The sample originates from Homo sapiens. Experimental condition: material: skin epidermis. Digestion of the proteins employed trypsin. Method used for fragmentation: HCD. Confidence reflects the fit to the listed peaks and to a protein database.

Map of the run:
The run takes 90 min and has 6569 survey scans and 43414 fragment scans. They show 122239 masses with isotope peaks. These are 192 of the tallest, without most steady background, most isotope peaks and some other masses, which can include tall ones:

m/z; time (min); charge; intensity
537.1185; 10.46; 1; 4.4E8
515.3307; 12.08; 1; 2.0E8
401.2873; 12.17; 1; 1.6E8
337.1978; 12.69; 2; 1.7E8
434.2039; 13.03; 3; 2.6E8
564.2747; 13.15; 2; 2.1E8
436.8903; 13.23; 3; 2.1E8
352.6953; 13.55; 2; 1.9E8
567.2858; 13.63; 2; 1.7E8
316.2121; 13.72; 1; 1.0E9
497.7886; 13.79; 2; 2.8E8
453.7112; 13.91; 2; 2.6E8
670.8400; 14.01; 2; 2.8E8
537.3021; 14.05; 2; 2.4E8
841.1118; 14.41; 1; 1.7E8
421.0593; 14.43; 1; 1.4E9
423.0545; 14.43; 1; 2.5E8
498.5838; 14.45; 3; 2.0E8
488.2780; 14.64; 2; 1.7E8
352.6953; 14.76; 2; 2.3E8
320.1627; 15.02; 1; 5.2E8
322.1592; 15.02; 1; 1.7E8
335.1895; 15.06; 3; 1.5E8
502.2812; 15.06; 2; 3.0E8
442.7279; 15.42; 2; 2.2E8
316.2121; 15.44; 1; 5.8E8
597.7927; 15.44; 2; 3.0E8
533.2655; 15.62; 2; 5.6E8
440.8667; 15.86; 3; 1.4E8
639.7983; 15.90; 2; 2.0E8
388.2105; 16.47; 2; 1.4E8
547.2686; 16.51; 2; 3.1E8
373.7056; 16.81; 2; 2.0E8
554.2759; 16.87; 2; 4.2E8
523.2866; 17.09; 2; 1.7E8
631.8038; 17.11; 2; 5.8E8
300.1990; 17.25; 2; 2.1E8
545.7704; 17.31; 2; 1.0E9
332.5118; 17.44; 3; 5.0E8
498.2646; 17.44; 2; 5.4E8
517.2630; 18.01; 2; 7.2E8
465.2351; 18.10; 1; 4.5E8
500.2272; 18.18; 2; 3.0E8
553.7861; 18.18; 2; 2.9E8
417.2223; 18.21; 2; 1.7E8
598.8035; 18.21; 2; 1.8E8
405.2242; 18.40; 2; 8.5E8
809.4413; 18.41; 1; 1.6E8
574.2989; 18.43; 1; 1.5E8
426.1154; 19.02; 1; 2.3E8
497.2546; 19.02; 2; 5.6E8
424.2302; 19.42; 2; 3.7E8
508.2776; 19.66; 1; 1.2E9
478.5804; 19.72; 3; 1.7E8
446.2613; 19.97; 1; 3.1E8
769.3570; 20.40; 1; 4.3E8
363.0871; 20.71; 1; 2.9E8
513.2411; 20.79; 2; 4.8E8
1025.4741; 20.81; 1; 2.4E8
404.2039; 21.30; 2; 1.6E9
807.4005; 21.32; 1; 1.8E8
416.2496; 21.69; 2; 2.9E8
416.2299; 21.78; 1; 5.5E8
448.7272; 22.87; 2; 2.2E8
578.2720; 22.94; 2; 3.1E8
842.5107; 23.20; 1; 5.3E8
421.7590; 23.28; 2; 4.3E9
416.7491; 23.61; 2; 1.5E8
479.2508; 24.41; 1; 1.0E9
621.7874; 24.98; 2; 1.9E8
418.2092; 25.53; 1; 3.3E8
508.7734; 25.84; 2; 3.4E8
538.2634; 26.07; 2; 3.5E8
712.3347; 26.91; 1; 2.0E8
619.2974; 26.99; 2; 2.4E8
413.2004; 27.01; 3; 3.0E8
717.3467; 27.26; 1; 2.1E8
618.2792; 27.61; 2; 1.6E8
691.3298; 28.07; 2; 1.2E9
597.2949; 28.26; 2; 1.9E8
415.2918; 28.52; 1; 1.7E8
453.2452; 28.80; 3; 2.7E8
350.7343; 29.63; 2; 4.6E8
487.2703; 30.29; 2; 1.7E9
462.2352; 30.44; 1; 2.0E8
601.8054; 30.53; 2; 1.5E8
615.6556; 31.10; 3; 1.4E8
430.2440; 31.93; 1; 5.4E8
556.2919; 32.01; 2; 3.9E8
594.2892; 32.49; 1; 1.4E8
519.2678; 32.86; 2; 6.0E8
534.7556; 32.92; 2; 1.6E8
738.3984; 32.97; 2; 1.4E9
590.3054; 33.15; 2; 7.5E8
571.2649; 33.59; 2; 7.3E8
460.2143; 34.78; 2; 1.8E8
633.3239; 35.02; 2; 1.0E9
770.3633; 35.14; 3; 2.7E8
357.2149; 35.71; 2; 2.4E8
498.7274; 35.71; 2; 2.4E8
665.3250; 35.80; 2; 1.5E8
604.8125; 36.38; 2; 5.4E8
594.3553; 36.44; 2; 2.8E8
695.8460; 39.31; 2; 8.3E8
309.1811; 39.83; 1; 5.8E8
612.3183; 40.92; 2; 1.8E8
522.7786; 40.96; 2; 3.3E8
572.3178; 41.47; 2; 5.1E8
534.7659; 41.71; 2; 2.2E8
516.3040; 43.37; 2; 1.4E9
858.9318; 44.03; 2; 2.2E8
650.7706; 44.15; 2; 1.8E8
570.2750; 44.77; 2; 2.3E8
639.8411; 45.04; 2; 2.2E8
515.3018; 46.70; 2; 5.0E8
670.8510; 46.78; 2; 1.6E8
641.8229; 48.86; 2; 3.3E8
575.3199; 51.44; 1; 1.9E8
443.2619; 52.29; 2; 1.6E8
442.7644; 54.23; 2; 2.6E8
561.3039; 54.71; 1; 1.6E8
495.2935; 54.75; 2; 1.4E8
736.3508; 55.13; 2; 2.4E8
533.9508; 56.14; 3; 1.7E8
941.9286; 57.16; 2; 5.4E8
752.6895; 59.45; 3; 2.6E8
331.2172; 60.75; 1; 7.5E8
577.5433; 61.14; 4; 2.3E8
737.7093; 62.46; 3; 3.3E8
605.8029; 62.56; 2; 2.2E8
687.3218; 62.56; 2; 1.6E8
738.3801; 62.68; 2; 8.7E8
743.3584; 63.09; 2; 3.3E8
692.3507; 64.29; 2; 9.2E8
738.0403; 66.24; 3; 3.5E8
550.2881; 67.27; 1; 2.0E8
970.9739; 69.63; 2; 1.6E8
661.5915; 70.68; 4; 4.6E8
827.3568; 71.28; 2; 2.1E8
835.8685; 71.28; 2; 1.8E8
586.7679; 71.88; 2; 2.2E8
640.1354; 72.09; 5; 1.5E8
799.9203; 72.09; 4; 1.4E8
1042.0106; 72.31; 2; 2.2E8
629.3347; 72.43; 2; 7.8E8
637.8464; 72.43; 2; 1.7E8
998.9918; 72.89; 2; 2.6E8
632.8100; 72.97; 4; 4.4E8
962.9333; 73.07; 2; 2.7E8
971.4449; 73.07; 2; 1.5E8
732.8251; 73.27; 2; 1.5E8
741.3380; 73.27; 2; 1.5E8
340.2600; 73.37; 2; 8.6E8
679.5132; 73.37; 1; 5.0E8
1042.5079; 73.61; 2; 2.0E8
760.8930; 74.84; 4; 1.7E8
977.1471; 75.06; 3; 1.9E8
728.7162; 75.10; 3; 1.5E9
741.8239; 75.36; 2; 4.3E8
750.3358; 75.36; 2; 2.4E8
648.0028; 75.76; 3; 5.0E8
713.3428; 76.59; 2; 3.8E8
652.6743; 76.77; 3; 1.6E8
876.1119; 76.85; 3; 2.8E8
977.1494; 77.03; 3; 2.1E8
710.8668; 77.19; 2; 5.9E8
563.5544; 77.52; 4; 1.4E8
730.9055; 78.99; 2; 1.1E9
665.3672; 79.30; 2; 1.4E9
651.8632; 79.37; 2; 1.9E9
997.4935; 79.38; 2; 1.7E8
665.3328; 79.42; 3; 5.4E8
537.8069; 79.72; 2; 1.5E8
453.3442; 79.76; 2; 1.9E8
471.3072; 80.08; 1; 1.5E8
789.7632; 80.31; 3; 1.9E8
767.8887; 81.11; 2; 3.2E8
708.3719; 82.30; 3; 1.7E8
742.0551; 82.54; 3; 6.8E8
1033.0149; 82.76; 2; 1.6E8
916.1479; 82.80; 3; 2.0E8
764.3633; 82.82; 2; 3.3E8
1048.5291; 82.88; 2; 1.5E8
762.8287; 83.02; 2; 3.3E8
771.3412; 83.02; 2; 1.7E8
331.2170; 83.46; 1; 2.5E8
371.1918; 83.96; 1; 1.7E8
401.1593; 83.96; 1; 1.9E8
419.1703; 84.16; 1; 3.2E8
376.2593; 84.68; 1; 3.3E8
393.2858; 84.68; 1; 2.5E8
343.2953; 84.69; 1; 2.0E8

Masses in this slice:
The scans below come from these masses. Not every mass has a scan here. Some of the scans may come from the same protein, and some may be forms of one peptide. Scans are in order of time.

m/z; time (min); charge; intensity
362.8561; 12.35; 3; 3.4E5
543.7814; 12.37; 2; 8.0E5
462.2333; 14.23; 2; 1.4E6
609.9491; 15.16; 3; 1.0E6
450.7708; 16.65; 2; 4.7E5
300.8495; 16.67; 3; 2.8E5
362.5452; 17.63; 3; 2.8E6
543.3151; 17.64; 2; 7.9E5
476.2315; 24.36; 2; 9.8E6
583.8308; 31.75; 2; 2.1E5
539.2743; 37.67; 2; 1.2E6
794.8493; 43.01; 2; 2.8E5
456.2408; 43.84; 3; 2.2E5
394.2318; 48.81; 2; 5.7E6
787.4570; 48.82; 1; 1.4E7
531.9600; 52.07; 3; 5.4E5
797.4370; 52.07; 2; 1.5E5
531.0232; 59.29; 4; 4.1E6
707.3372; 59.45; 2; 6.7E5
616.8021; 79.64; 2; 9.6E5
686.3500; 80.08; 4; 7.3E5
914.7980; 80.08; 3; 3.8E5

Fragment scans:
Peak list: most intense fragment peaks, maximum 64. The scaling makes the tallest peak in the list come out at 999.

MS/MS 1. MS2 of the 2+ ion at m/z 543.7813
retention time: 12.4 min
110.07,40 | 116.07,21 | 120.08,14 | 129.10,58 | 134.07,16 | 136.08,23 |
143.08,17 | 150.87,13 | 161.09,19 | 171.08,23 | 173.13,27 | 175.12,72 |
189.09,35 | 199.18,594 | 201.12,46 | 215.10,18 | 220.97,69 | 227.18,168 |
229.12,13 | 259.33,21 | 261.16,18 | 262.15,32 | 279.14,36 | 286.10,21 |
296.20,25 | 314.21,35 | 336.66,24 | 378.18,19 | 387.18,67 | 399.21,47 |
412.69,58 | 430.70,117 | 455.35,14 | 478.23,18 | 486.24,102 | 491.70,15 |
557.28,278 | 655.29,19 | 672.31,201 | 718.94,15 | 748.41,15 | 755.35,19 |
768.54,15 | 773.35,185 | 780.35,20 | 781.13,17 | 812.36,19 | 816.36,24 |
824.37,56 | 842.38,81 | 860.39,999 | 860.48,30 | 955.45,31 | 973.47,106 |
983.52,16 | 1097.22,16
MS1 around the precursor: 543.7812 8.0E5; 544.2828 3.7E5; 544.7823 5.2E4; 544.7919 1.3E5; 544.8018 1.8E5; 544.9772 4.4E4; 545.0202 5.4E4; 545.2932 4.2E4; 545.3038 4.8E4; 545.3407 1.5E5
Candidates, best first:
#1 LLSTDASHSR | 99%
Assignments:
y1	175.12
y2	262.15
y3	399.21
y4	486.24
y5	557.28
y5 2+	279.14
y6	672.31
y6 2+	336.66
y7	773.35
y7 2+	387.18
y8	860.39
y8 2+	430.70
y9	973.47
b2	227.18
b3	314.21
y6-NH3	655.29
y7-H2O	755.35
y7-H2O 2+	378.18
y8-H2O	842.38
y9-H2O	955.45
y9-H2O 2+	478.23
b3-H2O	296.20
a2	199.18
int. ST-CO	161.09
int. ST-H2O	171.08
int. LS-CO	173.13
int. ST	189.09
int. LS	201.12
imm. H	110.07

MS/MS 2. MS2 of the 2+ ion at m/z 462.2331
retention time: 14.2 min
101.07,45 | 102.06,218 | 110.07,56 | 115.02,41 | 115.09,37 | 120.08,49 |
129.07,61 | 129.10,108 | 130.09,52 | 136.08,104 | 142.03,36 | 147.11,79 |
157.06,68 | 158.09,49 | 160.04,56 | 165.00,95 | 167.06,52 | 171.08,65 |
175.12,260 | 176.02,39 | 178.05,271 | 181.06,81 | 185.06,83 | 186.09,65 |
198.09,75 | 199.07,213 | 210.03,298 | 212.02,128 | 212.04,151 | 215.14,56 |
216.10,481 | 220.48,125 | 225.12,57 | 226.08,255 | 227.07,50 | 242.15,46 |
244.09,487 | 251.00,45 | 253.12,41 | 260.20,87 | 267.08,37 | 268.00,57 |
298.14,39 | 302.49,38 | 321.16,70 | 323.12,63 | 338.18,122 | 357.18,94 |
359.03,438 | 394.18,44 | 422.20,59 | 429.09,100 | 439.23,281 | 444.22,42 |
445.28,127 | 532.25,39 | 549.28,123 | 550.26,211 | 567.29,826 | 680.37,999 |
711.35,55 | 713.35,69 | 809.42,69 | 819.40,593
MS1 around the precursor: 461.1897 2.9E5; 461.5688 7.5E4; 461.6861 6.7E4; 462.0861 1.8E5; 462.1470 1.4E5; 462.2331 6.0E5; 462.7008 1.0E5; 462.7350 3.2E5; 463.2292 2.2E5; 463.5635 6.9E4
Candidates, best first:
#1 QDLAGTYR | 98%
Assignments:
y1	175.12
y2	338.18
y3	439.23
y5	567.29
y6	680.37
b2	244.09
b3	357.18
y1-NH3	158.09
y2-NH3	321.16
y3-NH3	422.20
y5-H2O	549.28
y5-NH3	550.26
b2-H2O	226.08
b2-NH3	227.07
a1	101.07
a2	216.10
int. AG	129.07
int. LAG	242.15
imm. Y	136.08

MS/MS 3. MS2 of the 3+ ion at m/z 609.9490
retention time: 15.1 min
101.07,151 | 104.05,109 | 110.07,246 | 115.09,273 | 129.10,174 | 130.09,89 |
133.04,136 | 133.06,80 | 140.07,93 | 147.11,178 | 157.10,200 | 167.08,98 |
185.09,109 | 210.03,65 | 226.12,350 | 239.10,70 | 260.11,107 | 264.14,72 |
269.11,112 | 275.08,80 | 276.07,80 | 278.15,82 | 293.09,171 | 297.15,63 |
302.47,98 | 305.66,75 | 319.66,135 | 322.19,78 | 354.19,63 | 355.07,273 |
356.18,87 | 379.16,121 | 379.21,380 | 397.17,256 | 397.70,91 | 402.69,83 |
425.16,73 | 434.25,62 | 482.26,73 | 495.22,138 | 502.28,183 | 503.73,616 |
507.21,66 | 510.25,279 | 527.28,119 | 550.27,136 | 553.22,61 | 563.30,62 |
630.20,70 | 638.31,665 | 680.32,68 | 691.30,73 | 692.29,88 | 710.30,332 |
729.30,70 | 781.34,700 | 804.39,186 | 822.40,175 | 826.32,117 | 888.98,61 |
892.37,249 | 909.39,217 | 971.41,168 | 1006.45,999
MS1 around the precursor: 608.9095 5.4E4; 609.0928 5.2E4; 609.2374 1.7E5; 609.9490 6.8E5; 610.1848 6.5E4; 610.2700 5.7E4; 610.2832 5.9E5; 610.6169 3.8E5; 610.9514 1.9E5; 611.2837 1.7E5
Candidates, best first:
#1 IQHMQPSPQAC(+57.02)NSAMK | 99%
Assignments:
y1	147.11
y2	278.15
y5	550.27
y6	710.30
y7	781.34
y8	909.39
y9	1006.45
y9 2+	503.73
b3	379.21
b4	510.25
b5	638.31
b5 2+	319.66
b7	822.40
y1-H2O	129.10
y1-NH3	130.09
y6-H2O	692.29
y8-NH3	892.37
y9-NH3 2+	495.22
b7-H2O	804.39
b7-H2O 2+	402.69
a4	482.26
int. PS-CO	157.10
int. PS-H2O	167.08
int. PS	185.09
int. QP	226.12
int. MQ	260.11
int. HM	269.11
int. C(+57.02)N	275.08
int. PQA	297.15
int. QHM	397.17
imm. Q	101.07
imm. M	104.05
imm. H	110.07
imm. C(cam)	133.04

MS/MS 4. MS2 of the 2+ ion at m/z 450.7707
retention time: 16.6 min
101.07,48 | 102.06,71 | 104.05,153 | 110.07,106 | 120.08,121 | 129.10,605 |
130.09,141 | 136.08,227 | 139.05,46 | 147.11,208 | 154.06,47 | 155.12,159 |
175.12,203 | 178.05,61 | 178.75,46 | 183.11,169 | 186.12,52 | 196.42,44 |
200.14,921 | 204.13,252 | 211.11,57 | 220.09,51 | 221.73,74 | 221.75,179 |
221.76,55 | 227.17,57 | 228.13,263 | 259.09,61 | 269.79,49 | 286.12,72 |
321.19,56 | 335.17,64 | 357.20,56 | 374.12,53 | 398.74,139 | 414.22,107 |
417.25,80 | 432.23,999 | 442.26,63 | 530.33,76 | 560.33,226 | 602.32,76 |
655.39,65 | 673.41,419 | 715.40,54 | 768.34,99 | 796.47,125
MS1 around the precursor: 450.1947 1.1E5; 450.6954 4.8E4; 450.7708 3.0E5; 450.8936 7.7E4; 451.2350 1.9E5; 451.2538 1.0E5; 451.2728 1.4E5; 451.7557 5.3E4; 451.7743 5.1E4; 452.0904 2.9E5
Candidates, best first:
#1 NLLKPMGK | 99%
Assignments:
y1	147.11
y2	204.13
y3	335.17
y4	432.23
y5	560.33
y6	673.41
b2	228.13
y1-H2O	129.10
y1-NH3	130.09
y2-H2O	186.12
y4-H2O	414.22
b2-NH3	211.11
a2	200.14
p-NH3 2+	442.26
int. LL	227.17
int. PMG	286.12
int. KPM	357.20
imm. M	104.05

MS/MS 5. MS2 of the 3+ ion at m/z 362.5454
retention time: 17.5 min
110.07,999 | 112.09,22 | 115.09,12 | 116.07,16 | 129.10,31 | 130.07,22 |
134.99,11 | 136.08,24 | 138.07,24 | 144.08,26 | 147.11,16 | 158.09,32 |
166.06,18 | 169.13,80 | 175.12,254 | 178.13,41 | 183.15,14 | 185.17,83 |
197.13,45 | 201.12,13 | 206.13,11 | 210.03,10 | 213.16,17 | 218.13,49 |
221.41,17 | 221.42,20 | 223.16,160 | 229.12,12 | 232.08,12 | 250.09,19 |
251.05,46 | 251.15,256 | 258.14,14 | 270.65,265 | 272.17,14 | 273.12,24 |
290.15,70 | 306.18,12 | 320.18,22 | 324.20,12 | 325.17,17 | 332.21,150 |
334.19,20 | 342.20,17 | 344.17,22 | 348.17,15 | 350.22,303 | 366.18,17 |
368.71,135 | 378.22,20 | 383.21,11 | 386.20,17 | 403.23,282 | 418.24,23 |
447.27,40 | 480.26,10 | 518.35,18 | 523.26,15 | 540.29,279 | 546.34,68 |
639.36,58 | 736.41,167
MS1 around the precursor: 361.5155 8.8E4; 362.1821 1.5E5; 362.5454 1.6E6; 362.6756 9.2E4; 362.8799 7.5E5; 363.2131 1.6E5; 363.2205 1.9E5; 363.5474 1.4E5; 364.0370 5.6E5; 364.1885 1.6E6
Candidates, best first:
#1 HLVPVHLDR | 99%
Assignments:
y1	175.12
y2	290.15
y3	403.23
y4	540.29
y4 2+	270.65
y5	639.36
y5 2+	320.18
y6	736.41
y6 2+	368.71
y7 2+	418.24
b2	251.15
b3	350.22
b4	447.27
b5	546.34
b6 2+	342.20
y1-NH3	158.09
y2-NH3	273.12
y3-NH3	386.20
y4-NH3	523.26
b3-H2O	332.21
a2	223.16
a5	518.35
int. VP-CO	169.13
int. LV-CO	185.17
int. VP	197.13
int. LD-CO	201.12
int. LV	213.16
int. LD	229.12
int. PVH	334.19
int. HLD	366.18
imm. H	110.07
imm. R-NH3	112.09

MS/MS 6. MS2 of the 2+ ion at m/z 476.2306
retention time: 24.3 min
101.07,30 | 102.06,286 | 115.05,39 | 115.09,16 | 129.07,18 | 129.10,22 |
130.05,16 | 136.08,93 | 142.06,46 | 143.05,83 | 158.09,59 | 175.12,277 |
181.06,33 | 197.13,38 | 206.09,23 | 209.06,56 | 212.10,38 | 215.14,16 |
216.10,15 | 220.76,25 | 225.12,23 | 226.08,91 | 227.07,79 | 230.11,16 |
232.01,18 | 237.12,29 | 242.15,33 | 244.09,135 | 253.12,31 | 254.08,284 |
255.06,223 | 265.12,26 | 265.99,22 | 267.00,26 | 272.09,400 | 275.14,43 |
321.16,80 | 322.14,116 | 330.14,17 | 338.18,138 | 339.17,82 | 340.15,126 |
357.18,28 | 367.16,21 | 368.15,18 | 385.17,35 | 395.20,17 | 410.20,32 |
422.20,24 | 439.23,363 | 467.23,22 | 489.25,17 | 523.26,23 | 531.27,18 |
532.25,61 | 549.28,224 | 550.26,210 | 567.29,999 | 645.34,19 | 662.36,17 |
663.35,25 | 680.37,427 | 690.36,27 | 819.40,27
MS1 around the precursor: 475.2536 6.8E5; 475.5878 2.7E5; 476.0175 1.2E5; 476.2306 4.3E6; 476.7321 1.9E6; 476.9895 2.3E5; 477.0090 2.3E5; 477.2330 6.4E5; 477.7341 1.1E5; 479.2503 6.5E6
Compared with scan 2, this peptide measures about 28.00 Da heavier. The peaks in common include scan 2's y1, y2, y3, y5 and y6. Moved by the same mass: scan 2's b2 to 272.09, b3 to 385.17.
Candidates, best first:
#1 (+27.99)-QDLAGTYR | 70%
Assignments:
y1	175.12
y2	338.18
y3	439.23
y5	567.29
y6	680.37
b2	272.09
b3	385.17
y1-NH3	158.09
y2-NH3	321.16
y3-NH3	422.20
y5-H2O	549.28
y5-NH3	550.26
y5-H2O 2+	275.14
y6-H2O	662.36
y6-NH3	663.35
b2-H2O	254.08
b2-NH3	255.06
b3-H2O	367.16
b3-NH3	368.15
a1	129.07
a2	244.09
a3	357.18
p-H2O 2+	467.23
int. AGT-H2O	212.10
int. AGT	230.11
int. TY-CO	237.12
int. LAG	242.15
int. TY	265.12
int. GTY	322.14
imm. Q	101.07
imm. Y	136.08

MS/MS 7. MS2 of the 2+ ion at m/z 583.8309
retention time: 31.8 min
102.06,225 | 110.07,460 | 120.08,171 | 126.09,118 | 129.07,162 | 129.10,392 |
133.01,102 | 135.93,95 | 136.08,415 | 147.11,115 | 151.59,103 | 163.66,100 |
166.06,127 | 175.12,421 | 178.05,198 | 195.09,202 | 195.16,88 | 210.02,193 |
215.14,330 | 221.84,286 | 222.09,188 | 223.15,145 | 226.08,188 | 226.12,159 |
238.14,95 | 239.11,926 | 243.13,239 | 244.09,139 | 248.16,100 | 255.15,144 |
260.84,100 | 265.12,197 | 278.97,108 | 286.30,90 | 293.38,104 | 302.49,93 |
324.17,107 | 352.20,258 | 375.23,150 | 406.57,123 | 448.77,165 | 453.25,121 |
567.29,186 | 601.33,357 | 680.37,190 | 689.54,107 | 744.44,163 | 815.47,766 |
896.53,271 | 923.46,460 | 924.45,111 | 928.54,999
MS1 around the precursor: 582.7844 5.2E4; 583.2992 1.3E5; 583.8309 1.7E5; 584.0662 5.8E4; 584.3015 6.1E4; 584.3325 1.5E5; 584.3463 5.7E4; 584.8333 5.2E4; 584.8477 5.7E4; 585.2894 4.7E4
Candidates, best first:
#1 THITIPESLR | 99%
Assignments:
y1	175.12
y3	375.23
y5	601.33
y7	815.47
y8	928.54
b2	239.11
b3	352.20
b4	453.25
imm. E	102.06
imm. H	110.07

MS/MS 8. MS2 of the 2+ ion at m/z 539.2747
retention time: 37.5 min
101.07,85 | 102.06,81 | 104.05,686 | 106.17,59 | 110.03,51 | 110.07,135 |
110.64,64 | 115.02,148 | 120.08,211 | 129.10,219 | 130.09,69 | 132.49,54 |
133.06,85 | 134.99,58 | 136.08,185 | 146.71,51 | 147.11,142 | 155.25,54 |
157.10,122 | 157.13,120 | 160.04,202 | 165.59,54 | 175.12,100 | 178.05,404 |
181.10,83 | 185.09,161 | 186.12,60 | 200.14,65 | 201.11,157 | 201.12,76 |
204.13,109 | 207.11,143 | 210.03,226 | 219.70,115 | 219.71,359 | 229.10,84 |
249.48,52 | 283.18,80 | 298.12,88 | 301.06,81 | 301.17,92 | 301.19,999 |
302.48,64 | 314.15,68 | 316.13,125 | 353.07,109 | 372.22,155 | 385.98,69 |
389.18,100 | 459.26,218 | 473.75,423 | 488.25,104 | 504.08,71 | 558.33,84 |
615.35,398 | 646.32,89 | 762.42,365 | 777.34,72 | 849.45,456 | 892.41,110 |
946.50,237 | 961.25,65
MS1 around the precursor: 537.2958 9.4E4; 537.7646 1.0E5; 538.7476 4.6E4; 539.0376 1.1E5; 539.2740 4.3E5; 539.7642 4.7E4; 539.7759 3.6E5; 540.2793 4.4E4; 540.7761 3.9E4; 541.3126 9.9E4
Candidates, best first:
#1 MPSFGVSAPGK | 99%
Assignments:
y1	147.11
y2	204.13
y3	301.19
y4	372.22
y5	459.26
y6	558.33
y7	615.35
y8	762.42
y9	849.45
y10	946.50
y10 2+	473.75
b2	229.10
b3	316.13
y1-H2O	129.10
y1-NH3	130.09
y2-H2O	186.12
y3-H2O	283.18
b3-H2O	298.12
a2	201.11
int. GV	157.10
int. PS	185.09
int. PSFG	389.18
int. PSFGV	488.25
imm. M	104.05
imm. F	120.08

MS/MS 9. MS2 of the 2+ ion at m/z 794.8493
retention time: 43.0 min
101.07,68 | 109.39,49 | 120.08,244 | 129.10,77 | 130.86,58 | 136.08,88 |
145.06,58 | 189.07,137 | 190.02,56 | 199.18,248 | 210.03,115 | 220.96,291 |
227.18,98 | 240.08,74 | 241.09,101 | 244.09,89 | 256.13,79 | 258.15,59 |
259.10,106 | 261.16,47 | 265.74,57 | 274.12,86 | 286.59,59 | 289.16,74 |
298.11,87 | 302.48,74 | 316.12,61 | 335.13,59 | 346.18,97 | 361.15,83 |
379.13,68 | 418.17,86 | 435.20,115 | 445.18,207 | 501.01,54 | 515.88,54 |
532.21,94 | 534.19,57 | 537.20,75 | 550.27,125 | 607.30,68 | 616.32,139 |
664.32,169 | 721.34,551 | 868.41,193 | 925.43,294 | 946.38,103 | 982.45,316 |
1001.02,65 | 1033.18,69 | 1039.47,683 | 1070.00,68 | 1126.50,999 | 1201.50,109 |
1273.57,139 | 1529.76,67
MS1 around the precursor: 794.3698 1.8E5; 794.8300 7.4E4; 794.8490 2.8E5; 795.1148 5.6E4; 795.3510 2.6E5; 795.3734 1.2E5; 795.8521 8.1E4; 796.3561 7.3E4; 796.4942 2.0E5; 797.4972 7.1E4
Candidates, best first: no confident match

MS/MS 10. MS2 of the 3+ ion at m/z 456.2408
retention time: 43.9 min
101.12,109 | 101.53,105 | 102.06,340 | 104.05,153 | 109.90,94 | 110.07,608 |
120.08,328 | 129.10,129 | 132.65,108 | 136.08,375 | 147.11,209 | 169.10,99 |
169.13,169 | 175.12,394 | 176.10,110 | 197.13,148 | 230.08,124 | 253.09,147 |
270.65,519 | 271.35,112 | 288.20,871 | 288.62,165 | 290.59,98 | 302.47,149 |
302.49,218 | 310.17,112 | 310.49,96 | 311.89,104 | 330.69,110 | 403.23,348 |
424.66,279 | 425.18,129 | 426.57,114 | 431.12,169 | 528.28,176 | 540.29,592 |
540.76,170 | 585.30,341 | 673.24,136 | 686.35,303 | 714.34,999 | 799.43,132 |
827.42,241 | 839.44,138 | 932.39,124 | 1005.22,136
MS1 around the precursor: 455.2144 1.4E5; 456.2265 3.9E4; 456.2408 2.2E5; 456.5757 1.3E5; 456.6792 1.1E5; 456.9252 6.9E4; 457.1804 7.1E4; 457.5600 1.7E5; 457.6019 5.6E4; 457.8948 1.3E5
Candidates, best first:
#1 (+27.99)-RTLEGELHDLR | 55%
#2 RT(+27.99)LEGELHDLR | 15%
Assignments, taking the likeliest candidate:
y1	175.12
y2	288.20
y3	403.23
y4	540.29
y4 2+	270.65
y7	839.44
b4	528.28
b5	585.30
b6	714.34
b7	827.42
a6	686.35
a7	799.43
int. HD	253.09
imm. E	102.06
imm. H	110.07

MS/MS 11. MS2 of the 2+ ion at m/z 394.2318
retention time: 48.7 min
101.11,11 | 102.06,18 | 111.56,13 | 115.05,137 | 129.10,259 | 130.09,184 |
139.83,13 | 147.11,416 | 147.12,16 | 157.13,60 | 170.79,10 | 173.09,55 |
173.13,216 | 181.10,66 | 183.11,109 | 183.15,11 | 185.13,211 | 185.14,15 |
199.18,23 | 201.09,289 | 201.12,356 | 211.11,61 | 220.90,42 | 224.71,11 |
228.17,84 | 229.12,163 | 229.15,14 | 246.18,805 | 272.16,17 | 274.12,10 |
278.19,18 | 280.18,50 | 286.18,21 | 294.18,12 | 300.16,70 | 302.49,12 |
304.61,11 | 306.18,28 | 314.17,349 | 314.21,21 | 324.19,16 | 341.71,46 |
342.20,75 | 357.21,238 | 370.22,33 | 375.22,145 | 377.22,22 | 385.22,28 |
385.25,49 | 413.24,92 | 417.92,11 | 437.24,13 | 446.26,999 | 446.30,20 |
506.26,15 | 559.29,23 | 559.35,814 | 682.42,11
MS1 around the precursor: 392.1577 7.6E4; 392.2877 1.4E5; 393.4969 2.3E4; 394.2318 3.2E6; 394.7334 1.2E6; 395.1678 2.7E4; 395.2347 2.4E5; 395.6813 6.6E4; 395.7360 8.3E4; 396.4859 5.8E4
Candidates, best first:
#1 (+27.99)-VTIAEVK | 85%
Assignments:
y1	147.11
y2	246.18
y3	375.22
y4	446.26
y5	559.35
y5 2+	280.18
b2	229.12
b3	342.20
b4	413.24
y1-H2O	129.10
y1-NH3	130.09
y2-H2O	228.17
y2-NH3	229.15
y3-H2O	357.21
b2-H2O	211.11
b3-H2O	324.19
a2	201.12
a3	314.21
p-H2O 2+	385.22
int. IA-CO	157.13
int. AE-CO	173.09
int. IA	185.13
int. AE	201.09
int. TIA	286.18
int. AEV	300.16
int. IAE	314.17
imm. K	101.11
imm. E	102.06

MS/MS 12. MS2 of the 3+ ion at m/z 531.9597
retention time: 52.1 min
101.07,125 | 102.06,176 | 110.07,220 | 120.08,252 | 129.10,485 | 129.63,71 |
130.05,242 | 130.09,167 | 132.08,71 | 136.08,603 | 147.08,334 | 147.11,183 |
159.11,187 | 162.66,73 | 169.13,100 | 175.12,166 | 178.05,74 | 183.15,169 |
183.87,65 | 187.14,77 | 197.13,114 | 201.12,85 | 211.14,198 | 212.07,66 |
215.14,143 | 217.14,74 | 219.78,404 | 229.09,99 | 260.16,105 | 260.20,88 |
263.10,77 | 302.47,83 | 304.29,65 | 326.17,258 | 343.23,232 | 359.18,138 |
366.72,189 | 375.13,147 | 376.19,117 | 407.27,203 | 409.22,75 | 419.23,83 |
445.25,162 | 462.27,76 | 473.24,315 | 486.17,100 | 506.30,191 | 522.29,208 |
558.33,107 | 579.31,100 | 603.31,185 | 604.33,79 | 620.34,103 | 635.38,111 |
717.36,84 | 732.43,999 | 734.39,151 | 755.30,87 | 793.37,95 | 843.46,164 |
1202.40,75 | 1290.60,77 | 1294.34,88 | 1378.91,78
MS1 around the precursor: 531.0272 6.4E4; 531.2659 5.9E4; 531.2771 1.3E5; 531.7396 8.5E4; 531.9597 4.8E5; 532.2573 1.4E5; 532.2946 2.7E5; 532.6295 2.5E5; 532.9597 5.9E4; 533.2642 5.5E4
Candidates, best first:
#1 KTLYNNQPIDFLK | 99%
Assignments:
y1	147.11
y2	260.20
y3	407.27
y4	522.29
y5	635.38
y6	732.43
y6 2+	366.72
b3	343.23
b4	506.30
b5	620.34
b6	734.39
y1-H2O	129.10
y1-NH3	130.09
y7-NH3	843.46
b5-NH3	603.31
b6-NH3	717.36
b6-NH3 2+	359.18
int. PI-CO	183.15
int. TL-CO	187.14
int. TL-H2O	197.13
int. PI	211.14
int. TL	215.14
int. NN	229.09
int. DF	263.10
int. PID	326.17
int. IDF	376.19
int. PIDF	473.24
imm. Q	101.07
imm. F	120.08
imm. Y	136.08

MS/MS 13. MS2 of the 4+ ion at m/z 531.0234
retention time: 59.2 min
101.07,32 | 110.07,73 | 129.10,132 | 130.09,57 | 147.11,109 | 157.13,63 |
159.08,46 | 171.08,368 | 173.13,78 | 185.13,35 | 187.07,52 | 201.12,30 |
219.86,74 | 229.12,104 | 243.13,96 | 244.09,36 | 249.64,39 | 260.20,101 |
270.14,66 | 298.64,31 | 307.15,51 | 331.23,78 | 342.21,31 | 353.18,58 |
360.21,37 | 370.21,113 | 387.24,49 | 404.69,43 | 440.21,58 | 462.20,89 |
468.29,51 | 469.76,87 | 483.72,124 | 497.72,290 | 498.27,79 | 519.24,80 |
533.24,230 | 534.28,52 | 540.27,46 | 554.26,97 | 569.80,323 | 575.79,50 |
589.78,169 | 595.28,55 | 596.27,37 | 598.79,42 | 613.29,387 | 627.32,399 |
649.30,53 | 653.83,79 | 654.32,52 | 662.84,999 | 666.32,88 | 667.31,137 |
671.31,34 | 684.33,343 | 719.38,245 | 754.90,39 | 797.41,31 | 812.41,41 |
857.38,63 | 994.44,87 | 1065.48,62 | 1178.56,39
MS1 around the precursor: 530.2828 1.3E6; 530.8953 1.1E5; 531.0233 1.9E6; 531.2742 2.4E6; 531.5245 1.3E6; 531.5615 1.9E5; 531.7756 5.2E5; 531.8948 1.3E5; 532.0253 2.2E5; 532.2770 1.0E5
Candidates, best first:
#1 LDGARLEGDLSLADKDMTAK at M+2 | 60%
Assignments:
y1	147.11
y7 2+	404.69
y8 2+	440.21
y10 2+	540.27
y12 2+	654.32
b2	229.12
b8	812.41
y1-H2O	129.10
y1-NH3	130.09
a2	201.12

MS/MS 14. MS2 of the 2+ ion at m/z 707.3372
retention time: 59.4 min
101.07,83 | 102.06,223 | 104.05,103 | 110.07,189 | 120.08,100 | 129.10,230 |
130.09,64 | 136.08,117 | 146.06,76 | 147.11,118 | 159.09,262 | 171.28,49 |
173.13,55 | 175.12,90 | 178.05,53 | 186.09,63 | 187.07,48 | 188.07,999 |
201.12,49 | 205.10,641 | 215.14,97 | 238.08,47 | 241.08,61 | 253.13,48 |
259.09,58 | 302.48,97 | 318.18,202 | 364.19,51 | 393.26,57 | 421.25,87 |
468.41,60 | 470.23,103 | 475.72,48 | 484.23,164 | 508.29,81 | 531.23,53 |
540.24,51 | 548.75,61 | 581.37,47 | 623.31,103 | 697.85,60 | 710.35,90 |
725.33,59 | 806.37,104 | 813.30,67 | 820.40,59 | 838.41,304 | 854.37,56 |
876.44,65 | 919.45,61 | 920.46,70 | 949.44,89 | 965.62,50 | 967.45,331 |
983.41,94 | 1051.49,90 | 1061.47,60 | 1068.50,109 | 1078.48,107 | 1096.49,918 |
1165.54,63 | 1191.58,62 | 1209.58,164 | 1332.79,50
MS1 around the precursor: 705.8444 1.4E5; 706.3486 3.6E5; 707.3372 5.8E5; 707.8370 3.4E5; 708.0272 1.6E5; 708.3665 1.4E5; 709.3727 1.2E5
Candidates, best first:
#1 IGLHSDSQEELW | 99%
Assignments:
y1	205.10
y2	318.18
b4	421.25
b5	508.29
b6	623.31
b7	710.35
b8	838.41
b9	967.45
b9 2+	484.23
b10	1096.49
b10 2+	548.75
b11	1209.58
b8-H2O	820.40
b9-H2O	949.44
b9-NH3 2+	475.72
b10-H2O	1078.48
b10-NH3 2+	540.24
b11-H2O	1191.58
a4	393.26
a10	1068.50
int. EE-H2O	241.08
int. EE	259.09
imm. Q	101.07
imm. E	102.06
imm. H	110.07
imm. W	159.09

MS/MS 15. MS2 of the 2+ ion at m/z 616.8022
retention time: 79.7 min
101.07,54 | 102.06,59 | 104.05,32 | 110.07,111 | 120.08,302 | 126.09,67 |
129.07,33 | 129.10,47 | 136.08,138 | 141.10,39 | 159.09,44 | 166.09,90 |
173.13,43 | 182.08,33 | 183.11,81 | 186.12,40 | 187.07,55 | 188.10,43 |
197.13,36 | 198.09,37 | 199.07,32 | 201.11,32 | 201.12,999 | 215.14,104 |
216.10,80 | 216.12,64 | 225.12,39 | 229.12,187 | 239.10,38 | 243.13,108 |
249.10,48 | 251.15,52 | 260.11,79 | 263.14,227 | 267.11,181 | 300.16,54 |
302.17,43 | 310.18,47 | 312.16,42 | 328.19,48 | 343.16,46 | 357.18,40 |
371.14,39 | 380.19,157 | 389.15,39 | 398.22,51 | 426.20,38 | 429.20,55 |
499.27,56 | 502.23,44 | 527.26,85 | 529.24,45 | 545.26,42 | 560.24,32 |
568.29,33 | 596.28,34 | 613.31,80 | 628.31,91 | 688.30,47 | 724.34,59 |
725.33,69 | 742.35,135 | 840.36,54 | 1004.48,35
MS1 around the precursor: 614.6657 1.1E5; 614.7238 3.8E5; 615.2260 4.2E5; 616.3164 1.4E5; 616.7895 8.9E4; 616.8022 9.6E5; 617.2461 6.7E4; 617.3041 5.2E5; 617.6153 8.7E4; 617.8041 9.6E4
Candidates, best first:
#1 DLNTFLHEPF | 98%
Assignments:
y1	166.09
y2	263.14
y4	529.24
y8	1004.48
b2	229.12
b3	343.16
b4-H2O	426.20
a2	201.12
int. LHE	380.19
int. FLH	398.22
int. TFLH	499.27
int. FLHE	527.26
imm. E	102.06
imm. H	110.07
imm. F	120.08

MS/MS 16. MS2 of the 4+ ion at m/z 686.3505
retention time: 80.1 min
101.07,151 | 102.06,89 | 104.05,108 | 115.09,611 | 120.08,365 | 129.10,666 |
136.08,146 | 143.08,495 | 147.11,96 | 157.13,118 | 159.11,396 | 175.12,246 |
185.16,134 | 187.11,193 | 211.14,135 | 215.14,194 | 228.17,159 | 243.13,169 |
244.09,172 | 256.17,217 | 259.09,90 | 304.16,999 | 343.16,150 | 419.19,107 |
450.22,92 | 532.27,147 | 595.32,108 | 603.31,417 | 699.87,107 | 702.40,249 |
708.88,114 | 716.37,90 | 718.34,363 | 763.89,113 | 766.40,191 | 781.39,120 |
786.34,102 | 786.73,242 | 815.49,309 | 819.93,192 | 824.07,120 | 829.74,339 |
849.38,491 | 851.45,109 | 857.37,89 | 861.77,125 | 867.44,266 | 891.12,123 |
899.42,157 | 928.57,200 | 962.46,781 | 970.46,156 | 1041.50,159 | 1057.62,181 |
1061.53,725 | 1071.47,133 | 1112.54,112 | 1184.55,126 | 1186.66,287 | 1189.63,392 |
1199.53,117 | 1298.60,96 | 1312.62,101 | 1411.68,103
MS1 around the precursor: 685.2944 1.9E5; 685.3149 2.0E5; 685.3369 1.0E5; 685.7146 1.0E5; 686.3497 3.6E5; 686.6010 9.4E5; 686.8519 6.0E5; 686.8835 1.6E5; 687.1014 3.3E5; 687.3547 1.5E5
Candidates, best first:
#1 AALEQREQDAVDQVKVIMDALDER | 99%
Assignments:
y1	175.12
y2	304.16
y3	419.19
y4	532.27
y5	603.31
y6	718.34
y7	849.38
y8	962.46
y9	1061.53
y10	1189.63
y10 2+	595.32
y12 2+	708.88
y13 2+	766.40
y15 2+	851.45
y20 3+	786.73
y21 3+	829.74
y22 3+	867.44
y23 3+	891.12
b2	143.08
b3	256.17
b9	1041.50
b10	1112.54
y12-H2O 2+	699.87
b7-NH3	781.39
a2	115.09
a3	228.17
int. LE-CO	215.14
int. LE	243.13
int. QD	244.09
int. VDQ	343.16
imm. Q	101.07
imm. E	102.06
imm. M	104.05

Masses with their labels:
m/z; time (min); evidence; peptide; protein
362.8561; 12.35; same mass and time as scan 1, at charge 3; LLSTDASHSR; COL17A1
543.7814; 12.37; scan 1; LLSTDASHSR; COL17A1
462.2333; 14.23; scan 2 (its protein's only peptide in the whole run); QDLAGTYR; KIR2DL1 (or a close relative) (rests on one peptide)
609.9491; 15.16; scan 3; IQHMQPSPQAC(+57.02)NSAMK; RNASE7
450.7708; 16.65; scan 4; NLLKPMGK; VAT1
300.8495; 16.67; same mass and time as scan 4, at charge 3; NLLKPMGK; VAT1
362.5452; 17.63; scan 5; HLVPVHLDR; RNASE7
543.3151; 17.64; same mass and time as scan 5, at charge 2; HLVPVHLDR; RNASE7
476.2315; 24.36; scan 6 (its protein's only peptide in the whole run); (+27.99)-QDLAGTYR (uncertain); KIR2DL1 (or a close relative), if the peptide is right (rests on one peptide)
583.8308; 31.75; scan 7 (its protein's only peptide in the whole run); THITIPESLR; TOLLIP (rests on one peptide)
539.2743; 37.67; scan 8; MPSFGVSAPGK; AHNAK2
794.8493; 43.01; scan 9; no label; -
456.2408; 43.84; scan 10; (+27.99)-RTLEGELHDLR (uncertain); LMNA, if the peptide is right
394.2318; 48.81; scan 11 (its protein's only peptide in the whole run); (+27.99)-VTIAEVK; TFAP2D (rests on one peptide)
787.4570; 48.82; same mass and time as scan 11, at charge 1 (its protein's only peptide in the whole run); (+27.99)-VTIAEVK; TFAP2D (rests on one peptide)
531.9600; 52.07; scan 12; KTLYNNQPIDFLK; BLMH
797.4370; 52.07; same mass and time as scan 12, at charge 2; KTLYNNQPIDFLK; BLMH
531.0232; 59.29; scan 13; LDGARLEGDLSLADKDMTAK at M+2 (uncertain); AHNAK2, if the peptide is right
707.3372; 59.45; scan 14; IGLHSDSQEELW; COL17A1
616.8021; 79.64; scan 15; DLNTFLHEPF; RNASE7 (or a close relative)
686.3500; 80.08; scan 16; AALEQREQDAVDQVKVIMDALDER; TRIM29
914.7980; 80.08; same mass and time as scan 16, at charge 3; AALEQREQDAVDQVKVIMDALDER; TRIM29

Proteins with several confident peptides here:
- Scans 1 and 14: 2 peptides of Collagen alpha-1(XVII) chain (COL17A1, Q9UMD9). These scans cover residues 538-549 and 1281-1290 of its 1497 residues.
- Scans 3, 5 and 15: 3 peptides of Ribonuclease 7 (RNASE7, Q9H1E1). These scans cover residues 41-56, 67-76 and 146-154 of its 156 residues. 1 of the peptides could also come from a close relative.